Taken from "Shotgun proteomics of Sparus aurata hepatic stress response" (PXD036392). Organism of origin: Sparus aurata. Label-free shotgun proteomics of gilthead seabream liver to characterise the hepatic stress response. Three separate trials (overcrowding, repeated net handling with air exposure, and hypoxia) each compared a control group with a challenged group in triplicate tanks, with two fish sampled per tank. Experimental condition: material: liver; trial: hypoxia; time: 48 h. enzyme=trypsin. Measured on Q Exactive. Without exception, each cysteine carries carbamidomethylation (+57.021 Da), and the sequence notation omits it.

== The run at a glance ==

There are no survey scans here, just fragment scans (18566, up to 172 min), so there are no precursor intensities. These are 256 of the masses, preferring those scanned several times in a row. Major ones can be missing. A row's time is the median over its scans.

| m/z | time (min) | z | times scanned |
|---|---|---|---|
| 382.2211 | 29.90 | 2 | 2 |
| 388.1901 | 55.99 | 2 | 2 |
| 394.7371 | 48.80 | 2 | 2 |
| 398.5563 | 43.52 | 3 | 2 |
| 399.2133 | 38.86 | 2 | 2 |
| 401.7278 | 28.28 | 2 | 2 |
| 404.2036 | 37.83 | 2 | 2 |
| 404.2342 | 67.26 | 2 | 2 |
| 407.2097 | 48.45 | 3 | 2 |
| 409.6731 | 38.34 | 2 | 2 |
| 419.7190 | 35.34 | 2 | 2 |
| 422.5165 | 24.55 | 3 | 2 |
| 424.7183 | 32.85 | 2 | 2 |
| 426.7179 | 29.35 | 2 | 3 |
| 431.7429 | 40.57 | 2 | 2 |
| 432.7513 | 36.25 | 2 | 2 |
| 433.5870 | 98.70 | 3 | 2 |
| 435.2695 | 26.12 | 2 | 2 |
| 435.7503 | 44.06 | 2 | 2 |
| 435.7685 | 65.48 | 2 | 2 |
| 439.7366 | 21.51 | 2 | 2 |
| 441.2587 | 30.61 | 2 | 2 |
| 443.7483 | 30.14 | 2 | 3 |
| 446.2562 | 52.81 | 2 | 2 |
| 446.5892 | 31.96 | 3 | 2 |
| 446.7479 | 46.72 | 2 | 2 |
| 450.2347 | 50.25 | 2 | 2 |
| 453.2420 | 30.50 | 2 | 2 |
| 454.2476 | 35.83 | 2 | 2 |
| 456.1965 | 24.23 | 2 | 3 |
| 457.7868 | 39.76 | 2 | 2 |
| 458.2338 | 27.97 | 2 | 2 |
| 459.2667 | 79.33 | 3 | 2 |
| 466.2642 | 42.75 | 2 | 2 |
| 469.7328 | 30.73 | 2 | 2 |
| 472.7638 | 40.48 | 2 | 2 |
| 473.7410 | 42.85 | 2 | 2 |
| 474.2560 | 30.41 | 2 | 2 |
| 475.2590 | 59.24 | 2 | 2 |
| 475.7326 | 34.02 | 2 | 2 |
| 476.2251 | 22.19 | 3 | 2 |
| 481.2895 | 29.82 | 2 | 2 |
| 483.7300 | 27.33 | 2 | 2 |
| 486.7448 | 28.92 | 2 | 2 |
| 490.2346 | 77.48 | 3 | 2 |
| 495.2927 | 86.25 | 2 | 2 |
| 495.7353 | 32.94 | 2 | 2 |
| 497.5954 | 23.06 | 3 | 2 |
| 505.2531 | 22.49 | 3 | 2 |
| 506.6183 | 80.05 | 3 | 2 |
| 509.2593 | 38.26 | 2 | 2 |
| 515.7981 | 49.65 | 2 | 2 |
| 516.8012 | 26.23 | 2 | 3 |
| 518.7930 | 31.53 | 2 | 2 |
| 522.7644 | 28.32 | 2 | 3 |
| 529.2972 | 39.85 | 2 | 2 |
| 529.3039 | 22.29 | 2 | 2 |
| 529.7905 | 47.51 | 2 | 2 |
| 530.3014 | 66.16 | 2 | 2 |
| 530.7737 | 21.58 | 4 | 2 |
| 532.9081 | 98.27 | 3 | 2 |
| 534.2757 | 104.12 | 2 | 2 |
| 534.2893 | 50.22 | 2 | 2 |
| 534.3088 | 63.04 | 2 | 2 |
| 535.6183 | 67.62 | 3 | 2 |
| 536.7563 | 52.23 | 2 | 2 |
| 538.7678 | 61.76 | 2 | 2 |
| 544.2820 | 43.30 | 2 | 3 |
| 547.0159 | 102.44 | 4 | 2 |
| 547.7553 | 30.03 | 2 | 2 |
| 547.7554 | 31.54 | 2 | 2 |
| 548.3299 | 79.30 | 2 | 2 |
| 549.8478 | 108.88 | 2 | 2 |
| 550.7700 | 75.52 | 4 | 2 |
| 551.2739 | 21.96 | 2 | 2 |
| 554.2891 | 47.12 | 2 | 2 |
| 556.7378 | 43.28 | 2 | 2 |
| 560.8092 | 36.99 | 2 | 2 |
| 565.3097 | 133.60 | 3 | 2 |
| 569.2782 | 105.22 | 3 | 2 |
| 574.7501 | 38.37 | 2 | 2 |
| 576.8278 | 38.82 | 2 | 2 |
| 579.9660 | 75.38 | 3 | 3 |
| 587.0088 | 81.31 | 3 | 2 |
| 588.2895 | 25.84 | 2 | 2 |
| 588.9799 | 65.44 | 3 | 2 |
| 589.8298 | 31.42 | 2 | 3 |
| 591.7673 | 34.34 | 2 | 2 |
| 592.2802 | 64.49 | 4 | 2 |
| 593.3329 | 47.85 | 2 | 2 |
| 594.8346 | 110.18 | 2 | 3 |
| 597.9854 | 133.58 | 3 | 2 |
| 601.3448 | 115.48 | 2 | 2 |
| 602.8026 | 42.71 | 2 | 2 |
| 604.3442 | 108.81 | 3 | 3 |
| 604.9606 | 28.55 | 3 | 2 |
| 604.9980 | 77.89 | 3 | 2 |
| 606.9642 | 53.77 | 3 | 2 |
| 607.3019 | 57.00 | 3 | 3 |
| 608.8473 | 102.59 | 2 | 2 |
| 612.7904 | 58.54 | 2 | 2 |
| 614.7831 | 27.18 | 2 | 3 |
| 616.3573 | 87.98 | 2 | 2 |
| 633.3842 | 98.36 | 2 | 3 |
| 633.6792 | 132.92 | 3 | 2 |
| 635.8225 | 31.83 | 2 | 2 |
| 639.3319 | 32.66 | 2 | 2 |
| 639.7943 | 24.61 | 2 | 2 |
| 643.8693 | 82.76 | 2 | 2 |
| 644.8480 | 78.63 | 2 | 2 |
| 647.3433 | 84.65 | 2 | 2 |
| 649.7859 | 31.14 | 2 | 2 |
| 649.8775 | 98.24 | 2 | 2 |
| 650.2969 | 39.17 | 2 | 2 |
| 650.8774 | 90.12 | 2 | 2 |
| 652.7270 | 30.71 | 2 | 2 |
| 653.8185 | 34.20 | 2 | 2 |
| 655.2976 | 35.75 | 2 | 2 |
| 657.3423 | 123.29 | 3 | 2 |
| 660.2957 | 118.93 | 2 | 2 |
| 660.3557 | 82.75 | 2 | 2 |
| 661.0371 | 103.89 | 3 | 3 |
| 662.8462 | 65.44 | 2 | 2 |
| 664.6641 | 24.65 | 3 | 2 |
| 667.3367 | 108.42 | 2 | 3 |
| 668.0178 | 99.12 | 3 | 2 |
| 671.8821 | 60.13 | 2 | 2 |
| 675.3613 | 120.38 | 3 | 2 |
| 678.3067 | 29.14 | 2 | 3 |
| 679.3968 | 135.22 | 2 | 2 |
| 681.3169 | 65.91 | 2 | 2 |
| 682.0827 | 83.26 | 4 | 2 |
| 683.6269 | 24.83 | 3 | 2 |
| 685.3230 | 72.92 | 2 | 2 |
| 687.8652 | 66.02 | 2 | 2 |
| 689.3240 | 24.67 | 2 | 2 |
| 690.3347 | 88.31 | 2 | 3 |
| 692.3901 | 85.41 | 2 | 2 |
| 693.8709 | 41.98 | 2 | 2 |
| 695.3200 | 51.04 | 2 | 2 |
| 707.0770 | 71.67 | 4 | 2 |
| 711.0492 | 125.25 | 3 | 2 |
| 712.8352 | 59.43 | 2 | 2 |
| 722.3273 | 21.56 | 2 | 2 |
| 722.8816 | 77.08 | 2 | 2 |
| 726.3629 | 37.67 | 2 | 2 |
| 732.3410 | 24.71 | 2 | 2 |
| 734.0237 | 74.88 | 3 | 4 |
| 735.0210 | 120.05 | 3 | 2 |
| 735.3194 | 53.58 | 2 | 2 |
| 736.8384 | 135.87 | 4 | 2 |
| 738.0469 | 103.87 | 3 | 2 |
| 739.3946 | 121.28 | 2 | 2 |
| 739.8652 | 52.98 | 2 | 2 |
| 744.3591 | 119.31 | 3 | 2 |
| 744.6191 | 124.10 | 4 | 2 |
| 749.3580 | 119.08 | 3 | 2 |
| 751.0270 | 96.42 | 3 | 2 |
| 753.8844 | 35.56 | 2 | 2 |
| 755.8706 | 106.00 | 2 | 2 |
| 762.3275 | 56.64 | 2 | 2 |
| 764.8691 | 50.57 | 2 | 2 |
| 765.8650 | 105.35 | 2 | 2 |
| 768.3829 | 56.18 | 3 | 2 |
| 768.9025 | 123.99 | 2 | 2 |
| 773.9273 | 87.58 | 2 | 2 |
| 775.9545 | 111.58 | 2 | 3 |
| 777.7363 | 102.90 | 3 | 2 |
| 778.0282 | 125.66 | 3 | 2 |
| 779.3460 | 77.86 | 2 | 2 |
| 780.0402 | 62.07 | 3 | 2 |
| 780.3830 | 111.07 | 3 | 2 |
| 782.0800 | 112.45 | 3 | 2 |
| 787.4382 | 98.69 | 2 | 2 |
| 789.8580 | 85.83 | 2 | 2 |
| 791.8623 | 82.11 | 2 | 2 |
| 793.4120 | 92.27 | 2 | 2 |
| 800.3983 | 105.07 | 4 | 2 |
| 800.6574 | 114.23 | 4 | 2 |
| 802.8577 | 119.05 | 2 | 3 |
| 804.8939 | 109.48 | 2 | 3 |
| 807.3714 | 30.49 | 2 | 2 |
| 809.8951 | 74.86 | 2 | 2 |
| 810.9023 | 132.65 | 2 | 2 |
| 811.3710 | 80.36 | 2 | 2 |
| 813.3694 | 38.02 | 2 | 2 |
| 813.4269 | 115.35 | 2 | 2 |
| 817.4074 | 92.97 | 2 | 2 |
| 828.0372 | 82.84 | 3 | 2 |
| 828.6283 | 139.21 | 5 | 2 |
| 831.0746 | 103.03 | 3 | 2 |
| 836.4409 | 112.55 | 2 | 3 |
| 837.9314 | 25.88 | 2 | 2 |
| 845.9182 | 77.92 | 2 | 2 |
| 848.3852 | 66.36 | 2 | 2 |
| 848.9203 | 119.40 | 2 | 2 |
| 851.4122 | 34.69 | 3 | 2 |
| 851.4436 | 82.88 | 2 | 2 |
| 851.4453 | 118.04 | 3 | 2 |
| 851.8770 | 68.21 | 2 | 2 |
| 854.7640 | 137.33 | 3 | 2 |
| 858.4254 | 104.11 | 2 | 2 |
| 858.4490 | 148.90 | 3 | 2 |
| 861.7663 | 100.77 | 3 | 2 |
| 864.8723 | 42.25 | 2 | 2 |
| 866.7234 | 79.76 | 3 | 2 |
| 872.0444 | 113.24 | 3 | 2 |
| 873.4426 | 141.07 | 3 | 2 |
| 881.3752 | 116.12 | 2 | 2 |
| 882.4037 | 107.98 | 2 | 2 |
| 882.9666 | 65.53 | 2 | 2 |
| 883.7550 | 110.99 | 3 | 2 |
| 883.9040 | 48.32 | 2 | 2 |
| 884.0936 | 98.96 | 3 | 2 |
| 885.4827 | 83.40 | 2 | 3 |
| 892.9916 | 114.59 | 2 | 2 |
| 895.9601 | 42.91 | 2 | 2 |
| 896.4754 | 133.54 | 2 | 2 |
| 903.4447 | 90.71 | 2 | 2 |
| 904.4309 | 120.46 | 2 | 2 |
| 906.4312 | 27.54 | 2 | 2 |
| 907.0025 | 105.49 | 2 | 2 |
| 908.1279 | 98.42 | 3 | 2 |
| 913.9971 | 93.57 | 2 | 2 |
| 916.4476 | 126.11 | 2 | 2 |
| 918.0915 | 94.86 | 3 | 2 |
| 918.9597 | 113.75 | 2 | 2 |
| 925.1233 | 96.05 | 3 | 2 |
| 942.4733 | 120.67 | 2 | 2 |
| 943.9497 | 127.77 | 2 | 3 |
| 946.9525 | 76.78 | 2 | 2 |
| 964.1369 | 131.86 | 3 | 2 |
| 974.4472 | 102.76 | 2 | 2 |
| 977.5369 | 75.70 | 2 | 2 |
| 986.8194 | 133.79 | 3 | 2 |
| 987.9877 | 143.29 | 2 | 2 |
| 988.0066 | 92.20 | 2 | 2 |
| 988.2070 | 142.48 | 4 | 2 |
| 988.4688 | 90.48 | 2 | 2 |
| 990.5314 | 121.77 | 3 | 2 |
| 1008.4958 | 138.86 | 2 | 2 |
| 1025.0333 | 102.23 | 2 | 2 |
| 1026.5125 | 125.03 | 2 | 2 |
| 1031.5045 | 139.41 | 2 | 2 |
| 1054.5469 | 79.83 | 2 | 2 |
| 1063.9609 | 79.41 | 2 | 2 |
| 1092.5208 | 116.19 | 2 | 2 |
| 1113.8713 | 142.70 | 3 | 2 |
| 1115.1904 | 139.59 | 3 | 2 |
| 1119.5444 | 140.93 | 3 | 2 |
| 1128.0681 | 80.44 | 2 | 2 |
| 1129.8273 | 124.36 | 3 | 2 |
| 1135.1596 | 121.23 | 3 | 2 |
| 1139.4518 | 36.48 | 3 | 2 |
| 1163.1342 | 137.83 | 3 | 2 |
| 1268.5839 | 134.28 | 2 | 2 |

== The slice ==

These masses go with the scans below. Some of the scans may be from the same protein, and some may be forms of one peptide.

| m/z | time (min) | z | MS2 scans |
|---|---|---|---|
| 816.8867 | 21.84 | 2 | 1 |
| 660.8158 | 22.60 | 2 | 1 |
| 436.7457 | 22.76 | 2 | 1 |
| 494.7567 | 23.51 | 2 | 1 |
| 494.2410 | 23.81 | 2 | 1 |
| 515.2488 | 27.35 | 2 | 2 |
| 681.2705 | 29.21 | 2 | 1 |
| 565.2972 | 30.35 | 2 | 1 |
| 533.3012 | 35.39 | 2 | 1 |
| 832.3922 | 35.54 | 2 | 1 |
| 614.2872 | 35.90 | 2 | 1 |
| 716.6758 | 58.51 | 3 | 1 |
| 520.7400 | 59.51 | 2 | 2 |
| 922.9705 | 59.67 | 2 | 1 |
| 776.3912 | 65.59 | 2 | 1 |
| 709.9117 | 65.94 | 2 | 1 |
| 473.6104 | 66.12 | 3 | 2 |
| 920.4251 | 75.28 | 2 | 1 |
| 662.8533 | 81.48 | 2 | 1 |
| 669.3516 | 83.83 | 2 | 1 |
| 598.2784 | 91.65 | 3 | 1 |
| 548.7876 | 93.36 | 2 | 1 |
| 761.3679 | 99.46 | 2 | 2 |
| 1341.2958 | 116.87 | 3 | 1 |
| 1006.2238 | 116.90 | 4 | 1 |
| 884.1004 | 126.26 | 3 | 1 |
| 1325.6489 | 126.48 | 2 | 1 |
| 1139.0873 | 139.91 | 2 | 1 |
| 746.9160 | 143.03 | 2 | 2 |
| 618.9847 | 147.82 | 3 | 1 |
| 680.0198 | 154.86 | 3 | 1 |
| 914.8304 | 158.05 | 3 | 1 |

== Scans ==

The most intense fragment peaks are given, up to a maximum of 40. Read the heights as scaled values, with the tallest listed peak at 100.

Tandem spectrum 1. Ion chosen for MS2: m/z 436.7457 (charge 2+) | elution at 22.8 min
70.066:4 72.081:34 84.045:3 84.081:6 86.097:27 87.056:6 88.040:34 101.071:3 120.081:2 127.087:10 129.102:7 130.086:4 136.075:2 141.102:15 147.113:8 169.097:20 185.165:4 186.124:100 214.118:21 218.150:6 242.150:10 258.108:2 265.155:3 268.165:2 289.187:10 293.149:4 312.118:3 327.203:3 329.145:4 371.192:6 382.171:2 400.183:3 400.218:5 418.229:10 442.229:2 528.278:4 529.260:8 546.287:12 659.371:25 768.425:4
Candidate sequences:
- NVIQEAAK, probability 99%
Protein: L-glutamate gamma-semialdehyde dehydrogenase (ALDH4A1, A0A671VPN3)
Fragment ions:
147.113,y1
218.150,y2
289.187,y3
418.229,y4
546.287,y5
659.371,y6
214.118,b2
327.203,b3
129.102,y1-H2O
130.086,y1-NH3
400.218,y4-H2O
528.278,y5-H2O
529.260,y5-NH3
87.056,a1
186.124,a2
242.150,int(IQ)
258.108,int(QE)
329.145,int(QEA)
371.192,int(IQE)
400.183,int(QEAA)
442.229,int(IQEA)
72.081,V immonium
84.045,E-H2O immonium
84.081,K-NH3 immonium
86.097,L/I immonium
101.071,Q immonium

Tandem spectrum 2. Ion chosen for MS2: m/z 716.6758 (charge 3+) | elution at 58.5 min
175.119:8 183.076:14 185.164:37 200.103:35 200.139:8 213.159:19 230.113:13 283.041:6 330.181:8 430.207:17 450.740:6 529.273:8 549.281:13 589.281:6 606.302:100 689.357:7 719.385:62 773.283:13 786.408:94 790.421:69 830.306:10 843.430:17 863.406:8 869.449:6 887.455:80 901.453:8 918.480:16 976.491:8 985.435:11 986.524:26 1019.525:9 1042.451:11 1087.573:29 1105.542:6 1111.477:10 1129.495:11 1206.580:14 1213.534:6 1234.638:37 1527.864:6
Candidate sequences:
- LVYDHQNDGSTQALGTCLR, probability 99%
Protein: Lectin, mannose-binding, 1 (LMAN1, A0A671VHL7)
Fragment ions:
175.119,y1
549.281,y4
606.302,y5
719.385,y6
790.421,y7
918.480,y8
1019.525,y9
213.159,b2
985.435,b8
1042.451,b9
1129.495,b10
589.281,y5-NH3
901.453,y8-NH3
450.740,y8-H2O 2+
1111.477,b10-H2O
185.164,a2
200.103,int(QA)
230.113,int(TQ)

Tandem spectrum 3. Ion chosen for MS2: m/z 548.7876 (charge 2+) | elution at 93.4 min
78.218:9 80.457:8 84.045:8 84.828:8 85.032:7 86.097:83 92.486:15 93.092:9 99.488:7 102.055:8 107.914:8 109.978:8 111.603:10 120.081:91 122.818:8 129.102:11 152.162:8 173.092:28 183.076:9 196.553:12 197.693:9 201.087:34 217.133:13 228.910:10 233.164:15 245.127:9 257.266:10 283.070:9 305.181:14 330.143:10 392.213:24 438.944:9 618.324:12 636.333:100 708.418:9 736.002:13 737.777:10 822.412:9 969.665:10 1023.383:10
Candidate sequences:
- EAFLPFSTGK, probability 90%
Protein: Cytochrome P450 2J6-like (LOC115591998, A0A671VYF1)
Fragment ions:
305.181,y3
392.213,y4
636.333,y6
201.087,b2
129.102,y1-H2O
618.324,y6-H2O
183.076,b2-H2O
330.143,b3-H2O
102.055,a1
173.092,a2
217.133,int(PF-CO)
245.127,int(PF)
84.045,E-H2O immonium
86.097,L/I immonium
120.081,F immonium

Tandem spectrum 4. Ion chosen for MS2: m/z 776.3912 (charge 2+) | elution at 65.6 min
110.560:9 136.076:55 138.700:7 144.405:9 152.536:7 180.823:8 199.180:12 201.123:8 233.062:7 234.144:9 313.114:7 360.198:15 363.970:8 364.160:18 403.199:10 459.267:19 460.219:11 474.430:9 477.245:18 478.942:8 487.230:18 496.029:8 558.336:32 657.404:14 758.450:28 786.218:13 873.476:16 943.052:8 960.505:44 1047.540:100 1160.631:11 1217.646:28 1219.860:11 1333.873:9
Candidate sequences:
- GGGYGISSDTVVVNAR, probability 70%
- GGGYGLSSDTVVVNAR, probability 30%
Protein: Uncharacterized protein (A0A671Y5V6)
Fragment ions (best match):
360.198,y3
459.267,y4
558.336,y5
657.404,y6
758.450,y7
873.476,y8
960.505,y9
1047.540,y10
1160.631,y11
1217.646,y12
487.230,b6-H2O
201.123,int(IS)
136.076,Y immonium

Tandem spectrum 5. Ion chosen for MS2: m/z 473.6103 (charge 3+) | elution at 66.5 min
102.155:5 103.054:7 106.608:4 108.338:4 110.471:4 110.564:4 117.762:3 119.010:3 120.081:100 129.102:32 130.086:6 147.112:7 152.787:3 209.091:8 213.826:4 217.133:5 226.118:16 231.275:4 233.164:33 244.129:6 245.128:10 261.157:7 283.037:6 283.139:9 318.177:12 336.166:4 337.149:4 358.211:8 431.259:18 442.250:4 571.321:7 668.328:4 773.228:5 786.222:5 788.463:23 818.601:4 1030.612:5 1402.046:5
Candidate sequences:
- FLQNKPFIIGNK, probability 99%
Protein: glutathione transferase (gstt1a, A0A671X715)
Fragment ions:
147.112,y1
318.177,y3
431.259,y4
788.463,y7
261.157,b2
129.102,y1-H2O
130.086,y1-NH3
244.129,y2-NH3
571.321,b10-NH3 2+
233.164,a2
217.133,int(PF-CO)
245.128,int(PF)
358.211,int(PFI)
120.081,F immonium

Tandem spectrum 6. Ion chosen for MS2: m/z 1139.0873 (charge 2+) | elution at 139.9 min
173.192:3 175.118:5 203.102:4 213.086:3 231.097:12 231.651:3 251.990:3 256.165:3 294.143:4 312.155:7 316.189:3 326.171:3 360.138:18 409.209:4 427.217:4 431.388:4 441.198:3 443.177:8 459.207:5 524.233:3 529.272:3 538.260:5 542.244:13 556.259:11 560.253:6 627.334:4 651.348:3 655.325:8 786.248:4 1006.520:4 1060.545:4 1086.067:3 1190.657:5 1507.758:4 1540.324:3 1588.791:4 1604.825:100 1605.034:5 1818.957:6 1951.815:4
Candidate sequences:
- TEEVTIPSTELAQQVIEYAR, probability 99%
Protein: 26S proteasome non-ATPase regulatory subunit 8 (PSMD8, A0A671XM59)
Fragment ions:
175.118,y1
538.260,y4
651.348,y5
1006.520,y8
1190.657,y10
1507.758,y13
1604.825,y14
1818.957,y16
231.097,b2
360.138,b3
459.207,b4
560.253,b5
1060.545,y9-NH3
213.086,b2-H2O
441.198,b4-H2O
542.244,b5-H2O
655.325,b6-H2O
203.102,a2

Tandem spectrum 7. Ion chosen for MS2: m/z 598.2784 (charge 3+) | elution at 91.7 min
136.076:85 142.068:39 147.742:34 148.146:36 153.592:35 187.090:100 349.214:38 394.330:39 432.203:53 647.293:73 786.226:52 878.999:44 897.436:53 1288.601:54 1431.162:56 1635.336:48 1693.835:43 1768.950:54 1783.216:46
Candidate sequences:
- MMELYLDLHSQPCR, probability 85%
Protein: glutathione transferase (gstt1a, A0A671X715)
Fragment ions:
432.203,y3
647.293,y5
897.436,y7
1288.601,y10
136.076,Y immonium

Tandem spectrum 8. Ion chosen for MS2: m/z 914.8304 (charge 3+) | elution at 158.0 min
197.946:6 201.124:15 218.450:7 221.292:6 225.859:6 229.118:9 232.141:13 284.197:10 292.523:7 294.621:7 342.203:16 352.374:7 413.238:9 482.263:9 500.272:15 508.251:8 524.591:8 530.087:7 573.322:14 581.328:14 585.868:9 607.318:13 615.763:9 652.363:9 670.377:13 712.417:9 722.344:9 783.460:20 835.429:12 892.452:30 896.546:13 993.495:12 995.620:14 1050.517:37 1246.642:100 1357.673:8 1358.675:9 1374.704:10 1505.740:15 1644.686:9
Candidate sequences:
- ISLADLVAIVEIMQPVGTGLDVFEGR, probability 99%
Protein: glutathione transferase (gstt1a, A0A671X715)
Fragment ions:
232.141,y2
508.251,y4
607.318,y5
722.344,y6
835.429,y7
892.452,y8
993.495,y9
1050.517,y10
1246.642,y12
1374.704,y13
1505.740,y14
201.124,b2
500.272,b5
712.417,b7
783.460,b8
896.546,b9
995.620,b10
1357.673,y13-NH3
482.263,b5-H2O
229.118,int(DL)
284.197,int(LVA)
342.203,int(IVE)
413.238,int(LADL)
1358.675,y13-NH3 isotope

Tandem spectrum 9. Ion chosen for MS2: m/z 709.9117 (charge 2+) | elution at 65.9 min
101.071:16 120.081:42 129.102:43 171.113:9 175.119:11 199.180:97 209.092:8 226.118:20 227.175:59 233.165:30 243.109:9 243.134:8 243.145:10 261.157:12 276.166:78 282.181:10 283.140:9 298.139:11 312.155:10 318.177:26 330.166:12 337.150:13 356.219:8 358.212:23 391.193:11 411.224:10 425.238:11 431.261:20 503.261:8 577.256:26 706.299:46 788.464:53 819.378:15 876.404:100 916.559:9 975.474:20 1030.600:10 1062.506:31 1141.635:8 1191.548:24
Same neutral mass as scan 5, in a different charge state. The peaks in common include that scan's b2, y3, y4 and y7.
Candidate sequences:
- FLQNKPFIIGNK, probability 99%
Protein: glutathione transferase (gstt1a, A0A671X715)
Fragment ions:
318.177,y3
431.261,y4
788.464,y7
916.559,y8
1030.600,y9
261.157,b2
503.261,b4
129.102,y1-H2O
243.145,b2-H2O
1141.635,b10-NH3
233.165,a2
358.212,int(PFI)
101.071,Q immonium
120.081,F immonium
Probably mixed in: ILESVGIEADDTR, 2+, precursor 709.36. Ions: y1 175.119, b2 227.175, y2 276.166, b3 356.219, y3 391.193, y5 577.256, y6 706.299, y7 819.378, y8 876.404, y9 975.474, y10 1062.506, y11 1191.548

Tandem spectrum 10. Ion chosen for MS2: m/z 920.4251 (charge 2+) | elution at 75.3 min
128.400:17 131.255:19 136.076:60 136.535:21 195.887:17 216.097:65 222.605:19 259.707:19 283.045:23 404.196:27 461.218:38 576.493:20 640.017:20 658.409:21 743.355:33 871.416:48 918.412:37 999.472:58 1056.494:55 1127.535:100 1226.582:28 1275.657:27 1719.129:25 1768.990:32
Candidate sequences:
- GYYETVAGGAGAGPGWNGR, probability 90%
Protein: 5-oxoprolinase, ATP-hydrolysing (OPLAH, A0A671WEW8)
Fragment ions:
743.355,y7
871.416,y9
999.472,y11
1056.494,y12
1127.535,y13
136.076,Y immonium

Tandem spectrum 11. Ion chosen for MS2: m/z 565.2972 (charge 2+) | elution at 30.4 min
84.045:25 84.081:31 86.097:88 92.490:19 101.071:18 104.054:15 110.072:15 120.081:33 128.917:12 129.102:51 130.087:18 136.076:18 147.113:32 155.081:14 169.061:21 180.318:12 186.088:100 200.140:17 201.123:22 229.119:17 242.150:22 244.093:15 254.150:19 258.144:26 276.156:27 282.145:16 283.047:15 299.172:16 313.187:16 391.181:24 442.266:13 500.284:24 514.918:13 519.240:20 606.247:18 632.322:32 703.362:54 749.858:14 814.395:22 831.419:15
Candidate sequences:
- ANLQAIQDEK, probability 99%
Protein: Medium-chain acyl-CoA ligase ACSF2, mitochondrial (ACSF2, A0A671Z055)
Fragment ions:
147.113,y1
276.156,y2
391.181,y3
519.240,y4
632.322,y5
703.362,y6
831.419,y7
186.088,b2
299.172,b3
129.102,y1-H2O
130.087,y1-NH3
258.144,y2-H2O
814.395,y7-NH3
169.061,b2-NH3
282.145,b3-NH3
242.150,int(LQ)
244.093,int(QD)
313.187,int(LQA)
84.045,E-H2O immonium
84.081,K-NH3 immonium
86.097,L/I immonium
101.071,Q immonium

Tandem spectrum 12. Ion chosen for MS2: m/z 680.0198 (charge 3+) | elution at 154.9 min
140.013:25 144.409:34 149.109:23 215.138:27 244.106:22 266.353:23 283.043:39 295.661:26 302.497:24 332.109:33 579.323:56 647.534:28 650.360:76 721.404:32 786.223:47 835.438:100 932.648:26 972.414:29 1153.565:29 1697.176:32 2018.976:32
Candidate sequences:
- MSMLEALAAATINAAYALGR, probability 60%
Protein: Probable imidazolonepropionase (AMDHD1, A0A671WWB4), if the peptide is right
Fragment ions:
579.323,y5
650.360,y6
721.404,y7
835.438,y8
332.109,b3-H2O

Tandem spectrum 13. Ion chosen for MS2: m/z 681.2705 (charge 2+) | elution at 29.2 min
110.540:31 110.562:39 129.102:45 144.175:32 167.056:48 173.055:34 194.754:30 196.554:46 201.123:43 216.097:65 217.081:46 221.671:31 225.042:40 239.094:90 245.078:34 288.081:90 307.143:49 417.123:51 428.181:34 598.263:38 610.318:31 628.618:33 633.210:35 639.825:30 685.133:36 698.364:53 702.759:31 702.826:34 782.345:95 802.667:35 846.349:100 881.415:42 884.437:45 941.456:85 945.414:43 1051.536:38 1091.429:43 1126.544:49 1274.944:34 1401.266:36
Candidate sequences:
- DGDEVTM[Oxidation]AGYCK, probability 99%
Protein: Fumarylacetoacetase (FAH, A0A671THB9)
Fragment ions:
307.143,y2
598.263,y5
846.349,y7
945.414,y8
173.055,b2
288.081,b3
417.123,b4
129.102,y1-H2O
782.345,y7-CH4SO
881.415,y8-CH4SO

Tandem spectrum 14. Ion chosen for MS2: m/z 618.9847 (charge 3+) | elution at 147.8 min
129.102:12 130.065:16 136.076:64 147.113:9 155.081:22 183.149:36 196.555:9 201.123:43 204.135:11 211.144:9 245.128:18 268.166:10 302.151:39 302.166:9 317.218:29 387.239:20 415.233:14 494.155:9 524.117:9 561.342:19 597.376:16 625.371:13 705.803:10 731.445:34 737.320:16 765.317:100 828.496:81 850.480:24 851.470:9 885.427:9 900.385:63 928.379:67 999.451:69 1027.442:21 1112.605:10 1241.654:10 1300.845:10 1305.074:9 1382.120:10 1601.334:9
Candidate sequences:
- DIQAWEYVPLGPFLGK with a sodium ion in place of a proton (+21.982 Da); the site is not settled, probability 90%
Protein: Fumarylacetoacetase (FAH, A0A671THB9)
Fragment ions:
147.113,y1
204.135,y2
317.218,y3
561.342,y5
731.445,y7
828.496,y8
1241.654,y11
765.317,b6
928.379,b7
1027.442,b8
129.102,y1-H2O
201.123,a2
737.320,a6
900.385,a7
999.451,a8
155.081,int(GP)
183.149,int(PL-CO)
211.144,int(PL)
245.128,int(PF)
268.166,int(PLG)
302.151,int(GPF)
415.233,int(LGPF)
625.371,int(PLGPFL)
136.076,Y immonium

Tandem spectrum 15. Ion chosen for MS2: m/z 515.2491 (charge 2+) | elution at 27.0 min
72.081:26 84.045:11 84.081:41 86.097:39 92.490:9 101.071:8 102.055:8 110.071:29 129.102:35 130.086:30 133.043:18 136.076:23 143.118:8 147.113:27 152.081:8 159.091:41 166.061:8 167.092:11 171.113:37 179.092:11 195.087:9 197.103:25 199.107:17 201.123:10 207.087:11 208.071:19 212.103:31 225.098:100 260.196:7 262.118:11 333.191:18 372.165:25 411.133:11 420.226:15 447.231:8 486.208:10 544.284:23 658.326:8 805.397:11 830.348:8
Candidate sequences:
- SHFNPNWK, probability 99%
Protein: Homogentisate 1,2-dioxygenase (HGD, A0A671WMF0)
Fragment ions:
147.113,y1
333.191,y2
447.231,y3
544.284,y4
658.326,y5
805.397,y6
225.098,b2
372.165,b3
486.208,b4
129.102,y1-H2O
130.086,y1-NH3
207.087,b2-H2O
197.103,a2
212.103,int(NP)
262.118,int(FN)
84.081,K-NH3 immonium
110.071,H immonium
159.091,W immonium

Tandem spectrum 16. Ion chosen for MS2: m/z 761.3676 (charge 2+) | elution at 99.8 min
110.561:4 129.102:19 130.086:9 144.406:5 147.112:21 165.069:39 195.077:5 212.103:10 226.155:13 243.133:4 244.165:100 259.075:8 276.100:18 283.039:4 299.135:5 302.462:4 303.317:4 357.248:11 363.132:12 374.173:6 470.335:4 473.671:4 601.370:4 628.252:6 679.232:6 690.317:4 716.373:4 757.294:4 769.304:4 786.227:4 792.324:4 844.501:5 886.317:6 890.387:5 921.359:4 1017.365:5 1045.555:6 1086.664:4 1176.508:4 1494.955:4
Candidate sequences:
- M[Oxidation]QSNSDLEMLIPK, probability 99%
Protein: glutathione transferase (gstt1a, A0A671X715)
Fragment ions:
147.112,y1
244.165,y2
357.248,y3
470.335,y4
601.370,y5
1045.555,y9
276.100,b2
363.132,b3
679.232,b6
792.324,b7
921.359,b8
129.102,y1-H2O
130.086,y1-NH3
226.155,y2-H2O
212.103,b2-CH4SO
259.075,b2-NH3
299.135,b3-CH4SO
243.133,int(LE)
374.173,int(LEM)

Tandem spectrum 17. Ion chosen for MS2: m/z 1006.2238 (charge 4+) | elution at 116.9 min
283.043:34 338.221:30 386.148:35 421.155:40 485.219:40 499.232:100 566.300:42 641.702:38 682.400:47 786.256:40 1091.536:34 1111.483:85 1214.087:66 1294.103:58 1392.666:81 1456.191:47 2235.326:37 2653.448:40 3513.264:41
Candidate sequences:
- CPGALPEGQNSPQVCPYGLYAEQLSGSAFTCPRPANK, probability 60%
Protein: Homogentisate 1,2-dioxygenase (HGD, A0A671WMF0), if the peptide is right
Fragment ions:
682.400,y6
1392.666,y13
1214.087,y22 2+
1294.103,y23 2+
1456.191,y26 2+
386.148,b4
499.232,b5
1111.483,b11
421.155,int(CPY)
485.219,int(PQVC)

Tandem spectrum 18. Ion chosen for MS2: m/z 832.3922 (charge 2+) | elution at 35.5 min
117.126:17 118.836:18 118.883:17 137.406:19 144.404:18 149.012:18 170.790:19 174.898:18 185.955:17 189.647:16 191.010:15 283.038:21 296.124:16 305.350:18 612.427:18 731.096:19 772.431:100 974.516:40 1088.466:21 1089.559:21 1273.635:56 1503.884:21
Candidate sequences:
- DTSSPSDTTPSSVQVR, probability 90%
Protein: Extended synaptotagmin 2 (ESYT2, A0A671Z2Z0)
Fragment ions:
772.431,y7
974.516,y9
1089.559,y10
1273.635,y12

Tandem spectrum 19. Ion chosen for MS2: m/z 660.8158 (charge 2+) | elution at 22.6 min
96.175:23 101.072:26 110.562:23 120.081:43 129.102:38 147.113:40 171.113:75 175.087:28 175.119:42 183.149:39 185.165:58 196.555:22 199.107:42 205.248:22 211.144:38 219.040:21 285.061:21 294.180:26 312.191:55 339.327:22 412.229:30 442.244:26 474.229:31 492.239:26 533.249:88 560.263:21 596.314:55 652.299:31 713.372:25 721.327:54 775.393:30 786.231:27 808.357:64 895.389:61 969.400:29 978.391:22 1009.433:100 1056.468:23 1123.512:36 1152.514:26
Candidate sequences:
- TPLNSSSTPCTR, probability 99%
Protein: Zinc finger CCCH-type containing 11A (zc3h11a, A0A671UBU3)
Fragment ions:
175.119,y1
533.249,y4
721.327,y6
808.357,y7
895.389,y8
1009.433,y9
199.107,b2
312.191,b3
294.180,b3-H2O
171.113,a2
652.299,prec-NH3 2+
183.149,int(PL-CO)
211.144,int(PL)

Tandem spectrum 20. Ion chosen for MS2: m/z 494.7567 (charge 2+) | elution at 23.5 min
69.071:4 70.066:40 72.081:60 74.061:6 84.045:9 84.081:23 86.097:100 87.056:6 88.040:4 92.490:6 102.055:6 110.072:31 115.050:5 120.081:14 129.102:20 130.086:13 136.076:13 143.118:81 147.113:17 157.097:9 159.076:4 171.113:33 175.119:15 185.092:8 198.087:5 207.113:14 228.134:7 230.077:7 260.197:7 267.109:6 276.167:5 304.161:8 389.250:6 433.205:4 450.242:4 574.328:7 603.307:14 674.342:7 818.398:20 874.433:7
Candidate sequences:
- AVGSAGLEER, probability 99%
Protein: Cysteine sulfinic acid decarboxylase (CSAD, A0A671X7D9)
Fragment ions:
175.119,y1
304.161,y2
433.205,y3
603.307,y5
674.342,y6
818.398,y8
171.113,b2
228.134,b3
143.118,a2
129.102,int(VG-CO)
157.097,int(VG)
159.076,int(SA)
72.081,V immonium
84.045,E-H2O immonium
86.097,L/I immonium
102.055,E immonium

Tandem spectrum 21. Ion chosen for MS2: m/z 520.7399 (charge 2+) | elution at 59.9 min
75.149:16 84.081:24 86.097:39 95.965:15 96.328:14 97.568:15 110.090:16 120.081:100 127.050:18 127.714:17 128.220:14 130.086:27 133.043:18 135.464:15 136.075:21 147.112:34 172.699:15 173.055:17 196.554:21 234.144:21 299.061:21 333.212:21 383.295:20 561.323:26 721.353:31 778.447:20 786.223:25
Candidate sequences:
- GDFCIDVSK, probability 99%
Protein: Nucleoside diphosphate kinase (LOC115571334, A0A671VSM6)
Fragment ions:
147.112,y1
234.144,y2
333.212,y3
561.323,y5
721.353,y6
173.055,b2
130.086,y1-NH3
84.081,K-NH3 immonium
86.097,L/I immonium
120.081,F immonium
133.043,C(cam) immonium

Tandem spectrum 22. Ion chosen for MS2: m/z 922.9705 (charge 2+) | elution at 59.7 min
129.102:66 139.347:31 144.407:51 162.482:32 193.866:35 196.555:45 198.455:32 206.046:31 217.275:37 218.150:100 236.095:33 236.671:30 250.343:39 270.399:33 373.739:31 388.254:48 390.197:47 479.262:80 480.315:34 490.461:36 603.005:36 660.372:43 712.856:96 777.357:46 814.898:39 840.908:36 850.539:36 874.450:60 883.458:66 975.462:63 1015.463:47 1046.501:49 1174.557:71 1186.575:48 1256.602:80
Candidate sequences:
- KVDFVAGLHTVCGAGDAK, probability 90%
Protein: Homogentisate 1,2-dioxygenase (HGD, A0A671WMF0)
Fragment ions:
218.150,y2
390.197,y4
777.357,y8
1015.463,y10
1256.602,y13
660.372,b6
129.102,y1-H2O
840.908,b17-H2O 2+

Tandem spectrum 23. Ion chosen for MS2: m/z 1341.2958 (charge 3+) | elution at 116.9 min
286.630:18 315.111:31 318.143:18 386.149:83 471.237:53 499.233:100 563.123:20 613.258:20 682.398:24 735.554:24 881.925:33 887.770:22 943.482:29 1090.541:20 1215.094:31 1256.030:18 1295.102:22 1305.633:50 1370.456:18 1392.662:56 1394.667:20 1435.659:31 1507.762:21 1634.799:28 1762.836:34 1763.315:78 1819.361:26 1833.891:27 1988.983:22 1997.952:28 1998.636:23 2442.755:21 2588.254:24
Candidate sequences:
- CPGALPEGQNSPQVCPYGLYAEQLSGSAFTCPRPANK, probability 90%
Protein: Homogentisate 1,2-dioxygenase (HGD, A0A671WMF0)
Fragment ions:
682.398,y6
943.482,y8
1090.541,y9
1305.633,y12
1392.662,y13
1762.836,y16
881.925,y16 2+
1833.891,y17
315.111,b3
386.149,b4
499.233,b5
1435.659,b14
471.237,a5
318.143,int(PYG)
613.258,int(PEGQNS)

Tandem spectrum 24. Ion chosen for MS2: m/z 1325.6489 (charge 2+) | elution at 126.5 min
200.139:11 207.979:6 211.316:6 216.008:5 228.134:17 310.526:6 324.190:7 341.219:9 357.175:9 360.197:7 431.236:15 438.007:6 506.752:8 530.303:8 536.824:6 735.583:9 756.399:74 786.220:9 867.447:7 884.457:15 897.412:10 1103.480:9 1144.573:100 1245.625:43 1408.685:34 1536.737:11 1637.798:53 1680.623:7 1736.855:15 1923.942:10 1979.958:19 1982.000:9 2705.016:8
Candidate sequences:
- NLLENSGWVTQYTPYQPEVAQGR, probability 99%
Protein: Glycine cleavage system P protein (GLDC, A0A671UM37)
Fragment ions:
360.197,y3
431.236,y4
530.303,y5
756.399,y7
884.457,y8
1144.573,y10
1245.625,y11
1408.685,y12
1536.737,y13
1637.798,y14
1736.855,y15
1979.958,y17
228.134,b2
341.219,b3
324.190,b3-NH3
897.412,b8-NH3
200.139,a2
357.175,int(LEN)

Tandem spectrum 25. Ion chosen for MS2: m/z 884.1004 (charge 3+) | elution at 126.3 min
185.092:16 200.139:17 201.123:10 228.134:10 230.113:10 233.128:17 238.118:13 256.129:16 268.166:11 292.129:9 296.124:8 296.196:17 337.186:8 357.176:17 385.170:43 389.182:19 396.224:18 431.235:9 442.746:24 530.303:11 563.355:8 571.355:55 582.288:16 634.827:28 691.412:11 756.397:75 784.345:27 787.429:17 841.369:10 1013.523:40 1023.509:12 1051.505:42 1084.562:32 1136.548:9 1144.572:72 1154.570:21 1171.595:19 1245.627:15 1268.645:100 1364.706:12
The same neutral mass as scan 24, in a different charge state and at about the same time. Shared peaks include scan 24's b2, y4, y5, y7, y10 and y11.
Candidate sequences:
- NLLENSGWVTQYTPYQPEVAQGR, probability 90%
Protein: Glycine cleavage system P protein (GLDC, A0A671UM37)
Fragment ions:
431.235,y4
530.303,y5
756.397,y7
1144.572,y10
1245.627,y11
228.134,b2
200.139,a2
357.176,int(LEN)
389.182,int(PYQ)
582.288,int(PEVAQG)

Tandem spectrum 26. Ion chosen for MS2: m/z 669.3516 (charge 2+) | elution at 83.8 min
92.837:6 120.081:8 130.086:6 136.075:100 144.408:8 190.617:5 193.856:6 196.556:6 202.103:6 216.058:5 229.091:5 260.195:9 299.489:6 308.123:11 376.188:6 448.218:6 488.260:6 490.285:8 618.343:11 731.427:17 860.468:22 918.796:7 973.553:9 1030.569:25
Candidate sequences:
- SGYGLELQTELK, probability 99%
Protein: Probable imidazolonepropionase (AMDHD1, A0A671WWB4)
Fragment ions:
260.195,y2
490.285,y4
618.343,y5
731.427,y6
860.468,y7
973.553,y8
1030.569,y9
308.123,b3
130.086,y1-NH3
136.075,Y immonium

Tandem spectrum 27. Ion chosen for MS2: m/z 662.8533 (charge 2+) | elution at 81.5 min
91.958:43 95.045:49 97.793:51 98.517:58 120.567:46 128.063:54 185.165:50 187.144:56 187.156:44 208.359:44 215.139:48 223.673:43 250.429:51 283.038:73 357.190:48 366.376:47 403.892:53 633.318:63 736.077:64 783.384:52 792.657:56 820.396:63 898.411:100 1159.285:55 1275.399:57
Candidate sequences:
- LTLVDTGSDIYK, probability 90%
Protein: Poly [ADP-ribose] polymerase (PARP3, A0A671UE98)
Fragment ions:
783.384,y7
898.411,y8
215.139,b2
187.144,a2

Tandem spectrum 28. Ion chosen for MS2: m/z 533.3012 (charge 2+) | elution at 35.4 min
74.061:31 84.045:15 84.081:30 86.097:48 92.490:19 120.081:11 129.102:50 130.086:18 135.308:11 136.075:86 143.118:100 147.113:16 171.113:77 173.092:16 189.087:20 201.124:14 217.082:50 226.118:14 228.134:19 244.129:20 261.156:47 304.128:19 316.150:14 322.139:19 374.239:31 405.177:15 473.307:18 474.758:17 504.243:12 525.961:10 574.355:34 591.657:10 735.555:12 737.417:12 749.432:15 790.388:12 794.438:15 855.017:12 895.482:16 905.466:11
Candidate sequences:
- VATGYTVINK, probability 99%
Protein: Homogentisate 1,2-dioxygenase (HGD, A0A671WMF0)
Fragment ions:
147.113,y1
261.156,y2
374.239,y3
473.307,y4
574.355,y5
737.417,y6
794.438,y7
895.482,y8
171.113,b2
129.102,y1-H2O
130.086,y1-NH3
244.129,y2-NH3
474.758,y9-H2O 2+
143.118,a2
173.092,int(AT)
201.124,int(TV)
228.134,int(IN)
304.128,int(TGY-H2O)
322.139,int(TGY)
74.061,T immonium
84.081,K-NH3 immonium
86.097,L/I immonium
136.075,Y immonium

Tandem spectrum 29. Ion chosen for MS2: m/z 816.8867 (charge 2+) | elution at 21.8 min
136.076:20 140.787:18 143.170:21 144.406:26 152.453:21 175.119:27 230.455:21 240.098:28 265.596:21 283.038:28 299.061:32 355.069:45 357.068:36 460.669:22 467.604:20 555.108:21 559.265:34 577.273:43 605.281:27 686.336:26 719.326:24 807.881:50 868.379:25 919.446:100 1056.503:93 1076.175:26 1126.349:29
Candidate sequences:
- [Gln->pyro-Glu]-QQLSHHTVNGCNVR, probability 90%
Protein: Fumarylacetoacetase (FAH, A0A671THB9)
Fragment ions:
175.119,y1
605.281,y5
719.326,y6
919.446,y8
1056.503,y9
240.098,b2
577.273,b5
559.265,b5-H2O
807.881,prec-H2O 2+

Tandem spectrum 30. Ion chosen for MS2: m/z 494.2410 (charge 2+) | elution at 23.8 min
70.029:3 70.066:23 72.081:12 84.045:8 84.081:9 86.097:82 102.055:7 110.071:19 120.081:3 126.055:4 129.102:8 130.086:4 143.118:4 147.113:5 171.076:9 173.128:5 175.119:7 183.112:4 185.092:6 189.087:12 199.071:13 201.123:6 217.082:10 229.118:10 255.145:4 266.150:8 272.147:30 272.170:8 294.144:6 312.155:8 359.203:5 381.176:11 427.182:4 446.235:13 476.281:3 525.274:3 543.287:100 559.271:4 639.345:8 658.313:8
Candidate sequences:
- ESLDPSSPR, probability 75%
- DTLDPSSPR, probability 20%
Protein: Cytochrome P450 2J6-like (LOC115591998, A0A671VYF1), if the peptide is right
Fragment ions (best match):
175.119,y1
272.170,y2
359.203,y3
446.235,y4
543.287,y5
272.147,y5 2+
658.313,y6
217.082,b2
255.145,y2-NH3
525.274,y5-H2O
199.071,b2-H2O
312.155,b3-H2O
427.182,b4-H2O
102.055,a1
189.087,a2
173.128,int(SL-CO)
183.112,int(SL-H2O)
185.092,int(PS)
201.123,int(SL)
229.118,int(LD)
70.066,P immonium
84.045,E-H2O immonium
86.097,L/I immonium

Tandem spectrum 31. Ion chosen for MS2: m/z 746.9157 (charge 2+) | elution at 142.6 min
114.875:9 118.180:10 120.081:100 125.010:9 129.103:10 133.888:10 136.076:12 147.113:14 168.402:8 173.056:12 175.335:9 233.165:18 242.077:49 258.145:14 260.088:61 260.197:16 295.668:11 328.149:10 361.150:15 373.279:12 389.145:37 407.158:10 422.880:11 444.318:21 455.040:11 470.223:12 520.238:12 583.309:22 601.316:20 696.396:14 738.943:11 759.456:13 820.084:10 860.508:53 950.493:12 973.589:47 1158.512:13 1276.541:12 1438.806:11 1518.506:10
Candidate sequences:
- DGSFILTESVAILK, probability 99%
Protein: glutathione transferase (gstt1a, A0A671X715)
Fragment ions:
147.113,y1
260.197,y2
373.279,y3
444.318,y4
759.456,y7
860.508,y8
973.589,y9
173.056,b2
260.088,b3
407.158,b4
520.238,b5
129.103,y1-H2O
242.077,b3-H2O
389.145,b4-H2O
258.145,int(SVA)
120.081,F immonium

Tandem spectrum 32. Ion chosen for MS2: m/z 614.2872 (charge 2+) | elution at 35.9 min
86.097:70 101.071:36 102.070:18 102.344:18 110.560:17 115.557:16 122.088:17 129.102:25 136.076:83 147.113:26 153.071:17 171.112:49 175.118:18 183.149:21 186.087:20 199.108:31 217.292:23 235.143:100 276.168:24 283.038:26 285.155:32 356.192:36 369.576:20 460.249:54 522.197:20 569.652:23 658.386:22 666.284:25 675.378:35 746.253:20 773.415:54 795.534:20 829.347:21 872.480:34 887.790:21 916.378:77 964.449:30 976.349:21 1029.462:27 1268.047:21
Candidate sequences:
- TPLSYTCETR, probability 99%
Protein: Complement C3-like (LOC115576905, A0A671YCL8)
Fragment ions:
175.118,y1
276.168,y2
666.284,y5
829.347,y6
916.378,y7
1029.462,y8
199.108,b2
171.112,a2
86.097,L/I immonium
136.076,Y immonium

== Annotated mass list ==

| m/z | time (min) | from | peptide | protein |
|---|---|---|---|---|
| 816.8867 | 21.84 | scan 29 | [Gln->pyro-Glu]-QQLSHHTVNGCNVR | FAH |
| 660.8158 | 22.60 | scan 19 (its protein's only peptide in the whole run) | TPLNSSSTPCTR | zc3h11a (rests on one peptide) |
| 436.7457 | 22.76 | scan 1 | NVIQEAAK | ALDH4A1 |
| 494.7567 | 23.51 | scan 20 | AVGSAGLEER | CSAD |
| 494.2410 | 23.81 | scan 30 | ESLDPSSPR (uncertain) | Cytochrome P450 2J6-like (A0A671VYF1), if the peptide is right |
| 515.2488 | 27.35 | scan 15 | SHFNPNWK | HGD |
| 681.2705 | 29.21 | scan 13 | DGDEVTM[Oxidation]AGYCK | FAH |
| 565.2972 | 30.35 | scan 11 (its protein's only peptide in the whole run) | ANLQAIQDEK | ACSF2 (rests on one peptide) |
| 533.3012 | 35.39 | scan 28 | VATGYTVINK | HGD |
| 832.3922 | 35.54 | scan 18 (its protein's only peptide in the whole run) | DTSSPSDTTPSSVQVR | ESYT2 (rests on one peptide) |
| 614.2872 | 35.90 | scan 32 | TPLSYTCETR | Complement C3-like (A0A671YCL8) |
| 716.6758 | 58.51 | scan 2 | LVYDHQNDGSTQALGTCLR | LMAN1 |
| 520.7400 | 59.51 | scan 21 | GDFCIDVSK | Nucleoside diphosphate kinase (A0A671VSM6) |
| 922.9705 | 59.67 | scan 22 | KVDFVAGLHTVCGAGDAK | HGD |
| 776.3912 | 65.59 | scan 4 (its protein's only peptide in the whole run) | GGGYGISSDTVVVNAR (I or L uncertain) | Uncharacterized protein (A0A671Y5V6) (rests on one peptide) |
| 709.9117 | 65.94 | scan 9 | FLQNKPFIIGNK | gstt1a |
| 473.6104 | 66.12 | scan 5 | FLQNKPFIIGNK | gstt1a |
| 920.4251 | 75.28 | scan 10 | GYYETVAGGAGAGPGWNGR | OPLAH |
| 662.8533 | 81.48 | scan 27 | LTLVDTGSDIYK | PARP3 |
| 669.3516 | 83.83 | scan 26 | SGYGLELQTELK | AMDHD1 |
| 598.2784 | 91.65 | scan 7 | MMELYLDLHSQPCR | gstt1a |
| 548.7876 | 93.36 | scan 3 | EAFLPFSTGK | Cytochrome P450 2J6-like (A0A671VYF1) |
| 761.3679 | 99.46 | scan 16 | M[Oxidation]QSNSDLEMLIPK | gstt1a |
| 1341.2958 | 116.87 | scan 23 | CPGALPEGQNSPQVCPYGLYAEQLSGSAFTCPRPANK | HGD |
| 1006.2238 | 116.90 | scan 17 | CPGALPEGQNSPQVCPYGLYAEQLSGSAFTCPRPANK (uncertain) | HGD, if the peptide is right |
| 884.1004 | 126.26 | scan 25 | NLLENSGWVTQYTPYQPEVAQGR | GLDC |
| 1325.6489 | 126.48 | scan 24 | NLLENSGWVTQYTPYQPEVAQGR | GLDC |
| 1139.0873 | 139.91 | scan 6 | TEEVTIPSTELAQQVIEYAR | PSMD8 |
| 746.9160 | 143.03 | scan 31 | DGSFILTESVAILK | gstt1a |
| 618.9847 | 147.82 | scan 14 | DIQAWEYVPLGPFLGK with a sodium ion in place of a proton (+21.982 Da); the site is not settled | FAH |
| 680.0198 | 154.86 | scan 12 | MSMLEALAAATINAAYALGR (uncertain) | AMDHD1, if the peptide is right |
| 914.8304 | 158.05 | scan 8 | ISLADLVAIVEIMQPVGTGLDVFEGR | gstt1a |

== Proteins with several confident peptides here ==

- Scans 5, 7, 8, 9, 16 and 31: 5 peptides of glutathione transferase (gstt1a, A0A671X715). These scans cover residues 40-53, 97-110, 191-228 and 264-276 of its 282 residues.
- Scans 13, 14 and 29: 3 peptides of Fumarylacetoacetase (FAH, A0A671THB9). These scans cover residues 238-253, 328-341 and 386-397 of its 418 residues.
- Scans 15, 22, 23 and 28: 4 peptides of Homogentisate 1,2-dioxygenase (HGD, A0A671WMF0). These scans cover residues 21-57, 109-126, 249-258 and 442-449 of its 453 residues. Scan 17 may belong here too.